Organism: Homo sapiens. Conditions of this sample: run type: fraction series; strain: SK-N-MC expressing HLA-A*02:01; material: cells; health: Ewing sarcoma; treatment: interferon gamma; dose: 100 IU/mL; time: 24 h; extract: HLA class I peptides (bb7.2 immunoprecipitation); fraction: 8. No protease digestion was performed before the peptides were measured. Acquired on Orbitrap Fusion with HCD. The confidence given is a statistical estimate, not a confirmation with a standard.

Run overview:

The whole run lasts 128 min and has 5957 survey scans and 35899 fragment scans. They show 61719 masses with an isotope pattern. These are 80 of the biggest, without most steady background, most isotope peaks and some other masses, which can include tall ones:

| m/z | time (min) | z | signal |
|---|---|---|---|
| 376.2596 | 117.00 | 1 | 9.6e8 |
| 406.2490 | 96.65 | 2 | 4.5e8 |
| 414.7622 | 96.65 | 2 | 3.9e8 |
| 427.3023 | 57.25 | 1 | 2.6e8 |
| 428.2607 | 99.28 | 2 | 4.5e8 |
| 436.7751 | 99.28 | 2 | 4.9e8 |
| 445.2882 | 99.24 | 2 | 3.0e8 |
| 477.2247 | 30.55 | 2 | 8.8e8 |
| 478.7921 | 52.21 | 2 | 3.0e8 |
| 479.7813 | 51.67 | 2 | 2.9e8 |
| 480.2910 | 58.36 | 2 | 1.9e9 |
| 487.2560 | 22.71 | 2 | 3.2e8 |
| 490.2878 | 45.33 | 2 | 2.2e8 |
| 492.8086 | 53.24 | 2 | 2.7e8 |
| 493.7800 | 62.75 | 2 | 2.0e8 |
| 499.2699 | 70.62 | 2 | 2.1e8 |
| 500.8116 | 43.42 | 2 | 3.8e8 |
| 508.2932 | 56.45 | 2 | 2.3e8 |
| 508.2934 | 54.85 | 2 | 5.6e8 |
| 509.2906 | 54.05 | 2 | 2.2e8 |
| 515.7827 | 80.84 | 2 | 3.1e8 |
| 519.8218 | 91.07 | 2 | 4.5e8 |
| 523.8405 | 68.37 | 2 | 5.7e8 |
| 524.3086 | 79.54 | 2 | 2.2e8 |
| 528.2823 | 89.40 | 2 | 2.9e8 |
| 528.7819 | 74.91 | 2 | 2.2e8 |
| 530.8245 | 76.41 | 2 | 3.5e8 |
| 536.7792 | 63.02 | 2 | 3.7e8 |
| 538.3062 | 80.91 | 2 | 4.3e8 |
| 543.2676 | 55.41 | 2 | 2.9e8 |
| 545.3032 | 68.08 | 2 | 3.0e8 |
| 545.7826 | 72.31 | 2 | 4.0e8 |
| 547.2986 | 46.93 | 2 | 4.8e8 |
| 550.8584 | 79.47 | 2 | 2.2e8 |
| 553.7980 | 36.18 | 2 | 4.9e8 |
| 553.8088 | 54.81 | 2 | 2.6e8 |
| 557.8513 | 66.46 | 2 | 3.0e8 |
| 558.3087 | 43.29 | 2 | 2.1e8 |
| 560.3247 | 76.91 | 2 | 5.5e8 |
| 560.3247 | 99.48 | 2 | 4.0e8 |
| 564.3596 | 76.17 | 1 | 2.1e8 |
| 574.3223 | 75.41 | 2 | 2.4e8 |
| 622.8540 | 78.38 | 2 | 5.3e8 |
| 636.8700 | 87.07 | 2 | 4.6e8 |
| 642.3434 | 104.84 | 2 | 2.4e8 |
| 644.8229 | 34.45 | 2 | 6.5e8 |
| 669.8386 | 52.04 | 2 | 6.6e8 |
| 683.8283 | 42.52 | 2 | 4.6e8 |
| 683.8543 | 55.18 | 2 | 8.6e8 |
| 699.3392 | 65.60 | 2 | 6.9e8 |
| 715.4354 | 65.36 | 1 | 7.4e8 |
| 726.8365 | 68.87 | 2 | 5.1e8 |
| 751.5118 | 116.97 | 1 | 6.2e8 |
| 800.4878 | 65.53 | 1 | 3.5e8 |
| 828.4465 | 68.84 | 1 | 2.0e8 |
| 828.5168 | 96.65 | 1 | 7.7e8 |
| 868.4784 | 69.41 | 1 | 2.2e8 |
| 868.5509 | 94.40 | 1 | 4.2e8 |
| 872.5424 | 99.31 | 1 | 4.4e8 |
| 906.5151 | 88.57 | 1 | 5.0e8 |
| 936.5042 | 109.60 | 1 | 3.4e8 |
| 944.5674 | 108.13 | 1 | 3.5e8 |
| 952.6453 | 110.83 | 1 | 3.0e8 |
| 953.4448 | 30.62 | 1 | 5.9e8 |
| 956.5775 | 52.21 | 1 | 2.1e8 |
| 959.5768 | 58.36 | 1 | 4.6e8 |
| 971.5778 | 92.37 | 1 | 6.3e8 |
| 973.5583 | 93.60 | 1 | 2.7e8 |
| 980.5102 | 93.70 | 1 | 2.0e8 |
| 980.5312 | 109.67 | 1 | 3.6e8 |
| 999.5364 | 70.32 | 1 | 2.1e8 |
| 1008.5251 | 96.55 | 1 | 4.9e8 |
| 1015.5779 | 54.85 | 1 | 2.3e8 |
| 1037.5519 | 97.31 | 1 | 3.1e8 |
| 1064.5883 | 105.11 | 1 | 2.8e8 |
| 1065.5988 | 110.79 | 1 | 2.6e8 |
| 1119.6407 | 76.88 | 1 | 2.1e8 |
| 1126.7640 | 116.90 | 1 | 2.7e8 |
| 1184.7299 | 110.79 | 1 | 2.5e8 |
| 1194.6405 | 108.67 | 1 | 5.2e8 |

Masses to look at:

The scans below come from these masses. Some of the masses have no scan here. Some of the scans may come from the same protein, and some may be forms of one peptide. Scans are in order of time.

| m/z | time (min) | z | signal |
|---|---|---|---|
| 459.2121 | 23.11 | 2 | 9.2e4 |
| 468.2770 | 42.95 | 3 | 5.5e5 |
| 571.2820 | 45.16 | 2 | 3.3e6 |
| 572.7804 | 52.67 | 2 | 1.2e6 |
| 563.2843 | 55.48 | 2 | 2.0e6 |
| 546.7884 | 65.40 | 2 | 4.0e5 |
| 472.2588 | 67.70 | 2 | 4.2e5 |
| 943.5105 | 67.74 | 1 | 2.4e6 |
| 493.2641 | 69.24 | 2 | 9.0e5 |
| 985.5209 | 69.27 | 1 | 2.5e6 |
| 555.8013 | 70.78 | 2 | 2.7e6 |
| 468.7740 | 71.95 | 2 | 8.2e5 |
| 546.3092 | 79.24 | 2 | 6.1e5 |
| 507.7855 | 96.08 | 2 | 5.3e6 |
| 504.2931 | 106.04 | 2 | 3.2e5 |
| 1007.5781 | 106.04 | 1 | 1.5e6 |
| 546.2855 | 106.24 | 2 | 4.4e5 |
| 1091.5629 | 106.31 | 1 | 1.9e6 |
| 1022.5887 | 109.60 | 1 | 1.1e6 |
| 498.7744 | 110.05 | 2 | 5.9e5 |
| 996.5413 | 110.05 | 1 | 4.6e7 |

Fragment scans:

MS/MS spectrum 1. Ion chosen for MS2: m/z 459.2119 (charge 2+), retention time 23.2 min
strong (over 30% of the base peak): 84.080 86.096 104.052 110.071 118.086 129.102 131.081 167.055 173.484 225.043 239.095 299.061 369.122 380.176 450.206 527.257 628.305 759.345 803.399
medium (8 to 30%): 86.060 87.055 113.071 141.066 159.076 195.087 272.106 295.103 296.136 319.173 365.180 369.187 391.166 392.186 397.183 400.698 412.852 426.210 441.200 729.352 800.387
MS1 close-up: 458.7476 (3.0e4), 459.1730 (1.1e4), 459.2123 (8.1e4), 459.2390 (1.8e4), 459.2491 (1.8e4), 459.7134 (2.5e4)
Leading candidate: GTMTTGHNV
Est. probability: 0.98
Source protein: Interleukin enhancer-binding factor 2 (ILF2, Q12905)
Assigned peaks: 104.052 [imm M], 628.305 [y6], 450.206 [precursor-H2O++], 110.071 [imm H], 759.345 [y7], 527.257 [y5], 118.086 [y1], 131.081 [a2], 380.176 [y7++], 426.210 [y4], 159.076 [b2], 272.106 [b3-H2O], 195.087 [internal GH], 141.066 [b2-H2O], 369.187 [y3], 391.166 [b4], 87.055 [imm N], 296.136 [internal TGH], 397.183 [internal TTGH]

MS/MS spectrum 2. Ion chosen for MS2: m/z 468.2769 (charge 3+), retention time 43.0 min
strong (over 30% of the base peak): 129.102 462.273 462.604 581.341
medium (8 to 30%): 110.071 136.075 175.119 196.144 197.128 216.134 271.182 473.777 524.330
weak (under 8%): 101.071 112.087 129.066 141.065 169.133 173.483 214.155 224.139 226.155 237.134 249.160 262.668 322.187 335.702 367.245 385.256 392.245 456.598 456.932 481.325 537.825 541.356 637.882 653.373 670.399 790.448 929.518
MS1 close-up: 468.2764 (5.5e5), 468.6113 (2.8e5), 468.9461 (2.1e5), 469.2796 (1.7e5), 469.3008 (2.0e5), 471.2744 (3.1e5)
Leading candidate: QLSKYIEPLRR
Est. probability: 0.99
Source protein: Mediator of RNA polymerase II transcription subunit 15 (MED15, Q96RN5)
Assigned peaks: 462.604 [precursor-NH3+++], 462.273 [precursor-H2O+++], 581.341 [y9++], 271.182 [y4++], 473.777 [y7++], 175.119 [y1], 136.075 [imm Y], 524.330 [y4-NH3], 216.134 [internal SK], 214.155 [a2], 541.356 [y4], 637.882 [y10++], 537.825 [y8++], 392.245 [y6++], 653.373 [y5-NH3], 224.139 [b2-H2O], 101.071 [a1], 929.518 [y7-NH3], 670.399 [y5], 367.245 [internal PLR], 112.087 [imm R-NH3], 335.702 [y5++], 262.668 [y4-NH3++]

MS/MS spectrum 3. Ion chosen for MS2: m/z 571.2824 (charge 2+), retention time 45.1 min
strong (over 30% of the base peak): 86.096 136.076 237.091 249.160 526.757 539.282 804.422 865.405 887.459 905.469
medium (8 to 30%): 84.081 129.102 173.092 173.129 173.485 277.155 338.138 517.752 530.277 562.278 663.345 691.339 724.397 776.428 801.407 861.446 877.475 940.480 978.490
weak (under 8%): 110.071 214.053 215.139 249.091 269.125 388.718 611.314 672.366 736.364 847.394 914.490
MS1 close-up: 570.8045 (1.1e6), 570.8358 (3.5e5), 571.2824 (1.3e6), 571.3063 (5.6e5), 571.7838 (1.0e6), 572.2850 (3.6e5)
Leading candidate: YLERELTM[Oxidation]A
Est. probability: 0.99
Source protein: 5'-3' exoribonuclease 2 (XRN2, Q9H0D6)
Assigned peaks: 136.076 [imm Y], 905.469 [b7], 539.282 [precursor-CH4SO++], 86.096 [imm L/I], 249.160 [a2], 865.405 [y7], 804.422 [b6], 237.091 [y2], 887.459 [b7-H2O], 526.757 [b8++], 517.752 [b8-H2O++], 801.407 [y7-CH4SO], 338.138 [y3], 776.428 [a6], 691.339 [b5], 277.155 [b2], 173.092 [y2-CH4SO], 562.278 [precursor-H2O++], 663.345 [a5], 978.490 [y8], 877.475 [a7], 914.490 [y8-CH4SO], 249.091 [internal TM[Oxidation]], 736.364 [y6], 672.366 [y6-CH4SO], 847.394 [y7-H2O], 215.139 [internal LT]

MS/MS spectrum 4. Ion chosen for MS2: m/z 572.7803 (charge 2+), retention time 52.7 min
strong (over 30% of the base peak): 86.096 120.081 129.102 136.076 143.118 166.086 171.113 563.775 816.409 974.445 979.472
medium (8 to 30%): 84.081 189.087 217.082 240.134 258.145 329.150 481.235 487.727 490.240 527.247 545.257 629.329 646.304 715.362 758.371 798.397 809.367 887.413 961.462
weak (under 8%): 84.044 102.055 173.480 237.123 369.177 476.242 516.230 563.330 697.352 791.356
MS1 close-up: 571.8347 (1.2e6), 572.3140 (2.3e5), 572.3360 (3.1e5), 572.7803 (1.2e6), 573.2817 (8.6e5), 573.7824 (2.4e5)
Leading candidate: GLSEEKATYF
Est. probability: 0.99
Source protein: COMM domain-containing protein 7 (COMMD7, Q86VX2)
Assigned peaks: 143.118 [a2], 166.086 [y1], 86.096 [imm L/I], 136.076 [imm Y], 979.472 [b9], 120.081 [imm F], 974.445 [y8], 563.775 [precursor-H2O++], 171.113 [b2], 816.409 [b8], 329.150 [y2], 84.081 [imm K-NH3], 487.727 [y8++], 758.371 [y6], 240.134 [b3-H2O], 217.082 [internal SE], 258.145 [b3], 961.462 [b9-H2O], 887.413 [y7], 798.397 [b8-H2O], 481.235 [b9-H2O++], 490.240 [b9++], 189.087 [internal SE-CO], 629.329 [y5], 715.362 [b7], 84.044 [imm E-H2O], 369.177 [b4-H2O], 697.352 [b7-H2O], 102.055 [imm E], 516.230 [b5]

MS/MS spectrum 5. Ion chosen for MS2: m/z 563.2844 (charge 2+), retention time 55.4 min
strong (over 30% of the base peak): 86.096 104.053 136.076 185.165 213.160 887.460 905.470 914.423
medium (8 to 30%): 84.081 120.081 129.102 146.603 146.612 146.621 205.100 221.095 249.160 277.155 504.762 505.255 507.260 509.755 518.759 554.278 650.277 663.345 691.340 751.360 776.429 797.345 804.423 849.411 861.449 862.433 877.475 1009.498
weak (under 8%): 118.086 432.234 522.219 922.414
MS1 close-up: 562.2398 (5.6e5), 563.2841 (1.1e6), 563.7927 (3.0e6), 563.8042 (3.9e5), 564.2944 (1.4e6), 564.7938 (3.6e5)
Against scan 3, the neutral mass is about 16.00 Da lighter. The peaks in common include that scan's b2, b5, b6 and b7. Moved by the same mass, divided by the ion's charge: that scan's b8++ to 518.759, y2 to 221.095, y7 to 849.411.
Leading candidate: YLERELTMA
Est. probability: 0.99
Source protein: 5'-3' exoribonuclease 2 (XRN2, Q9H0D6)
Assigned peaks: 86.096 [imm L/I], 905.470 [b7], 136.076 [imm Y], 104.053 [imm M], 887.460 [b7-H2O], 849.411 [y7], 804.423 [b6], 221.095 [y2], 249.160 [a2], 518.759 [b8++], 509.755 [b8-H2O++], 877.475 [a7], 691.340 [b5], 776.429 [a6], 277.155 [b2], 663.345 [a5], 554.278 [precursor-H2O++]
Further peaks fit a co-eluting peptide: VIYDKDQFV (2+, m/z 563.79): 118.086 [y1], 213.160 [b2], 751.360 [y6], 862.433 [b7], 914.423 [y7], 1009.498 [b8]

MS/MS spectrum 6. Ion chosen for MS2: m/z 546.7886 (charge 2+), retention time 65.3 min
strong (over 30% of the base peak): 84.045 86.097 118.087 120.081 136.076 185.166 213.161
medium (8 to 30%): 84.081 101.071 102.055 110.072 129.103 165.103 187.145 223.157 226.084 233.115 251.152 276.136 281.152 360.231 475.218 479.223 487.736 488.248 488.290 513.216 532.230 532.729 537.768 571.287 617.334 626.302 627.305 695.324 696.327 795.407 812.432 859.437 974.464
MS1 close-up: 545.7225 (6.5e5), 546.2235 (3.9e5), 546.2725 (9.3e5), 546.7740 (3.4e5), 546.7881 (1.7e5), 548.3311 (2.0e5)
Leading candidate: TLQNNLQYV
Est. probability: 0.90
Source protein: UDP-galactose translocator (SLC35A2, P78381)
Assigned peaks: 86.097 [imm L/I], 136.076 [imm Y], 118.087 [y1], 84.045 [imm Q-NH3], 281.152 [y2], 812.432 [b7], 101.071 [imm Q], 187.145 [a2], 795.407 [b7-NH3], 571.287 [b5]
Further peaks fit a co-eluting peptide: VLFQENQDV (2+, m/z 546.27): 213.161 [b2], 233.115 [y2], 360.231 [b3], 475.218 [y4], 488.290 [b4], 974.464 [b8]

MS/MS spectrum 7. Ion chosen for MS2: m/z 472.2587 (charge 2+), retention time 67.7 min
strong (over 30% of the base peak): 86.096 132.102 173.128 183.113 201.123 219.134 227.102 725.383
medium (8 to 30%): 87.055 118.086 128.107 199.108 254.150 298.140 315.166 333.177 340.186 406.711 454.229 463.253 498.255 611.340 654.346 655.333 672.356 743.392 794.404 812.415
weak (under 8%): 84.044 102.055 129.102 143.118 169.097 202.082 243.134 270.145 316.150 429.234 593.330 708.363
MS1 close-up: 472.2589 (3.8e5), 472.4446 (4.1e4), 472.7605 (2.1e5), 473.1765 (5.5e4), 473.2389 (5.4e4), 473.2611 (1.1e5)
Leading candidate: VTAPELNSI
Est. probability: 0.99
Source protein: TLE family member 5 (TLE5, Q08117)
Assigned peaks: 86.096 [imm L/I], 219.134 [y2], 132.102 [y1], 173.128 [a2], 227.102 [internal PE], 725.383 [b7], 183.113 [b2-H2O], 201.123 [b2], 463.253 [precursor-H2O++], 254.150 [b3-H2O], 812.415 [b8], 672.356 [y6], 340.186 [internal PEL], 611.340 [b6], 498.255 [b5], 199.108 [internal PE-CO], 298.140 [internal APE], 654.346 [y6-H2O], 333.177 [y3], 794.404 [b8-H2O], 87.055 [imm N], 315.166 [y3-H2O], 454.229 [internal PELN], 743.392 [y7], 655.333 [y6-NH3], 270.145 [internal TAP], 84.044 [imm E-H2O], 169.097 [internal AP], 243.134 [internal EL], 708.363 [b7-NH3], 429.234 [y4-NH3], 593.330 [b6-H2O], 102.055 [imm E], 202.082 [internal NS], 316.150 [y3-NH3]

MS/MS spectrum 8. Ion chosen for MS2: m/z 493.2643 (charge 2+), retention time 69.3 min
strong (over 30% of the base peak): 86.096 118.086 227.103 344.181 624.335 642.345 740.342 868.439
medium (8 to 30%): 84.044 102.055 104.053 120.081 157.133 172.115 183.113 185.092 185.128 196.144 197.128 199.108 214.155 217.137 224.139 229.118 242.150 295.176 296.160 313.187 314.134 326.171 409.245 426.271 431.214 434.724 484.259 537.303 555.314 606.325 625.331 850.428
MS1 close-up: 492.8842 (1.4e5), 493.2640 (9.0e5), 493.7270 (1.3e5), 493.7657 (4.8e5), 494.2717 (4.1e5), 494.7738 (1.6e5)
Leading candidate: QLALESPEV
Est. probability: 0.99
Source protein: Vacuolar protein sorting-associated protein 37C (VPS37C, A5D8V6)
Assigned peaks: 118.086 [y1], 868.439 [b8], 86.096 [imm L/I], 642.345 [b6], 344.181 [y3], 624.335 [b6-H2O], 227.103 [internal PE], 555.314 [b5], 431.214 [y4], 313.187 [b3], 229.118 [y2-H2O], 242.150 [b2], 199.108 [internal PE-CO], 326.171 [y3-H2O], 214.155 [a2], 850.428 [b8-H2O], 295.176 [b3-H2O], 102.055 [imm E], 537.303 [b5-H2O], 484.259 [precursor-H2O++], 84.044 [imm E-H2O], 185.128 [internal LA], 157.133 [internal LA-CO], 224.139 [b2-H2O], 409.245 [b4-NH3], 314.134 [internal ESP], 426.271 [b4], 296.160 [b3-NH3], 185.092 [internal SP]

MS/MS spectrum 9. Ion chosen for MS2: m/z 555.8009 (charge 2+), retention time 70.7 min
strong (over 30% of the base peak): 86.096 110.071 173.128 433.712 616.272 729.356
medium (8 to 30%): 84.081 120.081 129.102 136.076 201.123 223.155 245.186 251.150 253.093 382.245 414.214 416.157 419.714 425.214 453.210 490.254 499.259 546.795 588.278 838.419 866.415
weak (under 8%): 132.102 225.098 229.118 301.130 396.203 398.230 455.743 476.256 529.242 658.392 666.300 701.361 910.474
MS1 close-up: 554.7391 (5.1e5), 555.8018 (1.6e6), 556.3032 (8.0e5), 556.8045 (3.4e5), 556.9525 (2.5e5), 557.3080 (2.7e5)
Leading candidate: SLDHYIHLI
Est. probability: 0.99
Source protein: Chemerin-like receptor 2 (CMKLR2, P46091)
Assigned peaks: 110.071 [imm H], 86.096 [imm L/I], 173.128 [a2], 433.712 [b7++], 729.356 [b6], 616.272 [b5], 866.415 [b7], 490.254 [b8++], 416.157 [internal DHY], 136.076 [imm Y], 253.093 [internal DH], 453.210 [b4], 251.150 [internal IH], 588.278 [a5], 245.186 [y2], 425.214 [a4], 414.214 [internal HYI], 382.245 [y3], 201.123 [b2], 838.419 [a7], 546.795 [precursor-H2O++], 223.155 [internal IH-CO], 529.242 [internal LDHY], 225.098 [internal DH-CO], 701.361 [a6], 301.130 [internal HY], 132.102 [y1], 910.474 [y7], 229.118 [internal LD], 455.743 [y7++], 398.230 [y6++], 658.392 [y5]

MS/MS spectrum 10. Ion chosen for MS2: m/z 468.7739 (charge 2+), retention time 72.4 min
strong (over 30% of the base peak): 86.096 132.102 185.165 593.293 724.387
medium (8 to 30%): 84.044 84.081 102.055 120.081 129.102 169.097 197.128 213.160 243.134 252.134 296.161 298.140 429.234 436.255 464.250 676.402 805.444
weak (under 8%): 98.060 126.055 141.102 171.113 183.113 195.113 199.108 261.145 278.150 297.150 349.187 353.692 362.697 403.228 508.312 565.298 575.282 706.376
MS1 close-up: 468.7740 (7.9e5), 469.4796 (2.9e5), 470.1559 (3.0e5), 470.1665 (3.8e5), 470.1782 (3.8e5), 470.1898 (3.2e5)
Leading candidate: LVPPTPAEI
Est. probability: 0.98
Source protein: ATP synthase subunit g 2, mitochondrial (ATP5MGL, Q7Z4Y8) (or a close relative)
Assigned peaks: 86.096 [imm L/I], 593.293 [internal PPTPAE], 132.102 [y1], 724.387 [y7], 185.165 [a2], 213.160 [b2], 296.161 [internal PPT], 805.444 [b8], 464.250 [internal PPTPA], 243.134 [y2-H2O], 102.055 [imm E], 197.128 [internal VP], 676.402 [b7], 429.234 [y4], 298.140 [internal PAE], 84.044 [imm E-H2O], 169.097 [internal PA], 706.376 [y7-H2O], 195.113 [internal PP], 278.150 [internal PPT-H2O], 508.312 [b5], 141.102 [internal PA-CO], 199.108 [internal PT], 171.113 [internal PT-CO], 261.145 [y2]

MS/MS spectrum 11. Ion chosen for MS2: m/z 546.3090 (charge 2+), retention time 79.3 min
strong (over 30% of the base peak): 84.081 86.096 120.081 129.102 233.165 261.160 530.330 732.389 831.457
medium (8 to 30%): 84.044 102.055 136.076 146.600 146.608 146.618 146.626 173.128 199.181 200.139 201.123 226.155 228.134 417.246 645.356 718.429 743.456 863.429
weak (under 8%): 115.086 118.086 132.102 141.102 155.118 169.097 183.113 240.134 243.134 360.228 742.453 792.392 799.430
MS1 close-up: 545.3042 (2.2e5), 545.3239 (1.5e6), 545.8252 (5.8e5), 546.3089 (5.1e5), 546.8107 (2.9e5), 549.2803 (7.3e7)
Leading candidate: FIVSDLREL
Est. probability: 0.99
Source protein: Calpain-10 (CAPN10, Q9HC96)
Assigned peaks: 86.096 [imm L/I], 120.081 [imm F], 233.165 [a2], 732.389 [y6], 261.160 [b2], 530.330 [y4], 417.246 [y3], 102.055 [imm E], 84.044 [imm E-H2O], 645.356 [y5], 360.228 [b3], 132.102 [y1], 243.134 [y2-H2O]

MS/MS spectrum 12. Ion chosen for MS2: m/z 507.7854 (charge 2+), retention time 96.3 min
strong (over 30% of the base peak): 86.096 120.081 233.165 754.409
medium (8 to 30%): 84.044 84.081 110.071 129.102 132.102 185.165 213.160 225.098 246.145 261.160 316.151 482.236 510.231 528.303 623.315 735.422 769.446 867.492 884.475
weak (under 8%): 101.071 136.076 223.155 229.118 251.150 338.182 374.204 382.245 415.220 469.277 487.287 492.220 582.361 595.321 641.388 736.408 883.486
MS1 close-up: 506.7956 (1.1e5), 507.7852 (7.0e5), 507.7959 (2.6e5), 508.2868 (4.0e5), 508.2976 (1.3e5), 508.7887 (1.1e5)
Leading candidate: FLGDLSHLL
Est. probability: 0.99
Source protein: ER lumen protein-retaining receptor 1 (KDELR1, P24390)
Assigned peaks: 120.081 [imm F], 86.096 [imm L/I], 754.409 [y7], 233.165 [a2], 261.160 [b2], 110.071 [imm H], 132.102 [y1], 316.151 [internal DLS], 867.492 [y8], 225.098 [internal SH], 251.150 [internal HL], 382.245 [y3], 229.118 [internal DL], 223.155 [internal HL-CO], 338.182 [internal LSH], 469.277 [y4], 582.361 [y5]

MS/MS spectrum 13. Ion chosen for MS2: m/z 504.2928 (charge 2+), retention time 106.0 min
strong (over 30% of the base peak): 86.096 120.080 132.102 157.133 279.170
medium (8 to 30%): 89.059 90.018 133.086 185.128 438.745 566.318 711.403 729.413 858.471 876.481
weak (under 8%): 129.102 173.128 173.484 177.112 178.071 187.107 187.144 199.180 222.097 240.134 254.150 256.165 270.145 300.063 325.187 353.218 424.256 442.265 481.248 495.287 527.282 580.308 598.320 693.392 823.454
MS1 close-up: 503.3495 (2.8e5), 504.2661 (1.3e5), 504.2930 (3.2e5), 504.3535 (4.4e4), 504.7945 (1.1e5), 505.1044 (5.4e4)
Leading candidate: ALASVSSLFL
Est. probability: 0.99
Source protein: Protocadherin beta-15 (PCDHB15, Q9Y5E8) (or a close relative)
Assigned peaks: 86.096 [imm L/I], 120.080 [imm F], 132.102 [y1], 157.133 [a2], 279.170 [y2], 185.128 [b2], 711.403 [b8-H2O], 876.481 [b9], 858.471 [b9-H2O], 729.413 [b8], 566.318 [y5], 424.256 [b5-H2O], 325.187 [b4-H2O], 823.454 [y8], 442.265 [b5], 256.165 [b3], 598.320 [b7-H2O], 495.287 [precursor-H2O++], 187.107 [internal SV]

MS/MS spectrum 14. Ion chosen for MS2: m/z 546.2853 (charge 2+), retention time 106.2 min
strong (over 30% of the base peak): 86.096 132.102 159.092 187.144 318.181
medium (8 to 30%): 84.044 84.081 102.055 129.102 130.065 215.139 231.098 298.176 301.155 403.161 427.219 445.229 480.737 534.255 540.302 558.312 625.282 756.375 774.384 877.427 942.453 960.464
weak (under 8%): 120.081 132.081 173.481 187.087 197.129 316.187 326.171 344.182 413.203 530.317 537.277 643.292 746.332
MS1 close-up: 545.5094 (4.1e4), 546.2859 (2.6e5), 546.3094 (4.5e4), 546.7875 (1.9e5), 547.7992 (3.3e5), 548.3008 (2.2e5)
Leading candidate: TLTEISEWL
Est. probability: 0.99
Source protein: PI-PLC X domain-containing protein 1 (PLCXD1, Q9NUJ7)
Assigned peaks: 159.092 [imm W], 86.096 [imm L/I], 132.102 [y1], 187.144 [a2], 318.181 [y2], 960.464 [b8], 215.139 [b2], 756.375 [b7-H2O], 231.098 [internal TE], 942.453 [b8-H2O], 558.312 [b5], 774.384 [b7], 534.255 [y4], 427.219 [b4-H2O], 540.302 [b5-H2O], 84.044 [imm E-H2O], 403.161 [internal SEW], 445.229 [b4], 102.055 [imm E], 877.427 [y7], 298.176 [b3-H2O], 197.129 [b2-H2O], 316.187 [b3], 326.171 [internal LTE-H2O], 344.182 [internal LTE], 530.317 [a5], 537.277 [precursor-H2O++]

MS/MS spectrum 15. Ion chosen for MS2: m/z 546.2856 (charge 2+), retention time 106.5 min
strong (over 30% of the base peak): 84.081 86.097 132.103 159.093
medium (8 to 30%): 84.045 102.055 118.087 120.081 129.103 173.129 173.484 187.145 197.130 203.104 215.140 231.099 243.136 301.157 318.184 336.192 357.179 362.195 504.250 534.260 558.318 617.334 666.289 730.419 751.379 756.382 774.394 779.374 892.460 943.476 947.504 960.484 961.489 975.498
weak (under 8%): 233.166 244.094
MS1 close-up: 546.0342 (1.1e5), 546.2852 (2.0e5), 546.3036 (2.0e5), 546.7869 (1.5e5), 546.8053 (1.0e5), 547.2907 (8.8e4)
The same precursor as scan 14 and at about the same time. Recurring here: scan 14's b2, b5, b7, y1, y2 and y4.
Leading candidate: TLTEISEWL
Est. probability: 0.99
Source protein: PI-PLC X domain-containing protein 1 (PLCXD1, Q9NUJ7)
Assigned peaks: 86.097 [imm L/I], 132.103 [y1], 159.093 [imm W], 187.145 [a2], 231.099 [internal TE], 243.136 [internal EI], 215.140 [b2], 318.184 [y2], 84.045 [imm E-H2O], 102.055 [imm E], 197.130 [b2-H2O], 558.318 [b5], 756.382 [b7-H2O], 203.104 [internal TE-CO], 534.260 [y4], 774.394 [b7]

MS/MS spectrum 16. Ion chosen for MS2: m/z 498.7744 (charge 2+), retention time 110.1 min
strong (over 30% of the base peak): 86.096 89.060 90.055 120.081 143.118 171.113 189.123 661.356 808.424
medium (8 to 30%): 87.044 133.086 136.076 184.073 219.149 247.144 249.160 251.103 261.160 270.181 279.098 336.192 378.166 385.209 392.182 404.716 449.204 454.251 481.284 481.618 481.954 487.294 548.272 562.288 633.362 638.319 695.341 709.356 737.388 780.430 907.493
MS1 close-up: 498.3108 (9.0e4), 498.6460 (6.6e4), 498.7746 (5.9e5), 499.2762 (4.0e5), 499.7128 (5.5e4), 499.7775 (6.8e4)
Leading candidate: GLVDYIFVA
Est. probability: 0.99
Source protein: TBC1 domain family member 5 (TBC1D5, Q92609)
Assigned peaks: 808.424 [b7], 120.081 [imm F], 86.096 [imm L/I], 143.118 [a2], 90.055 [y1], 661.356 [b6], 189.123 [y2], 171.113 [b2], 136.076 [imm Y], 907.493 [b8], 247.144 [internal FV], 548.272 [b5], 336.192 [y3], 279.098 [internal DY], 392.182 [internal DYI], 251.103 [internal DY-CO], 219.149 [internal FV-CO], 378.166 [internal VDY], 385.209 [b4], 261.160 [internal IF], 780.430 [a7], 270.181 [b3], 709.356 [y6-H2O], 633.362 [a6]

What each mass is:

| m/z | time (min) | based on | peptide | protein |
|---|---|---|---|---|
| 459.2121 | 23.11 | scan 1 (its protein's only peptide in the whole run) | GTMTTGHNV | ILF2 (rests on one peptide) |
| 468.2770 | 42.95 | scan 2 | QLSKYIEPLRR | MED15 |
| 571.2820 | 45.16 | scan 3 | YLERELTM[Oxidation]A | XRN2 |
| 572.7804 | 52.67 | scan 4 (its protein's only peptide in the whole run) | GLSEEKATYF | COMMD7 (rests on one peptide) |
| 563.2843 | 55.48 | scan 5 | YLERELTMA | XRN2 |
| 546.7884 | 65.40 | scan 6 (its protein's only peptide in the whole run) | TLQNNLQYV | SLC35A2 (rests on one peptide) |
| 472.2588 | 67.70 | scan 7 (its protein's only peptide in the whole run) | VTAPELNSI | TLE5 (rests on one peptide) |
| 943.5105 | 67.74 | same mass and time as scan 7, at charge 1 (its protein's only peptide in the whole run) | VTAPELNSI | TLE5 (rests on one peptide) |
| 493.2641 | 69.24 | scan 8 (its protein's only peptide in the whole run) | QLALESPEV | VPS37C (rests on one peptide) |
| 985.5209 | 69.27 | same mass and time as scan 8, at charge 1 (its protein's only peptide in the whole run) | QLALESPEV | VPS37C (rests on one peptide) |
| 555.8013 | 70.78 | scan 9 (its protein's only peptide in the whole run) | SLDHYIHLI | CMKLR2 (rests on one peptide) |
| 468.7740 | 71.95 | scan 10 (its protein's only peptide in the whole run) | LVPPTPAEI | ATP5MGL (or a close relative) (rests on one peptide) |
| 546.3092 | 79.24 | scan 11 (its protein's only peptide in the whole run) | FIVSDLREL | CAPN10 (rests on one peptide) |
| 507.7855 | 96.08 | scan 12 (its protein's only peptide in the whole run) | FLGDLSHLL | KDELR1 (rests on one peptide) |
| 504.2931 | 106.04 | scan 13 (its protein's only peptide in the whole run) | ALASVSSLFL | PCDHB15 (or a close relative) (rests on one peptide) |
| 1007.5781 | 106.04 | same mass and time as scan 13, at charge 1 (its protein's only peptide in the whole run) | ALASVSSLFL | PCDHB15 (or a close relative) (rests on one peptide) |
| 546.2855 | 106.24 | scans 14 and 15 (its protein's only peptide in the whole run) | TLTEISEWL | PLCXD1 (rests on one peptide) |
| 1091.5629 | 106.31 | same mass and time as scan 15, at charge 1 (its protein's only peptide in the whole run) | TLTEISEWL | PLCXD1 (rests on one peptide) |
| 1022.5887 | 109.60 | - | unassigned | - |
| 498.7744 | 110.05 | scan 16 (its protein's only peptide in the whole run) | GLVDYIFVA | TBC1D5 (rests on one peptide) |
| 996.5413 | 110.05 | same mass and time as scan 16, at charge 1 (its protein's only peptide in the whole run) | GLVDYIFVA | TBC1D5 (rests on one peptide) |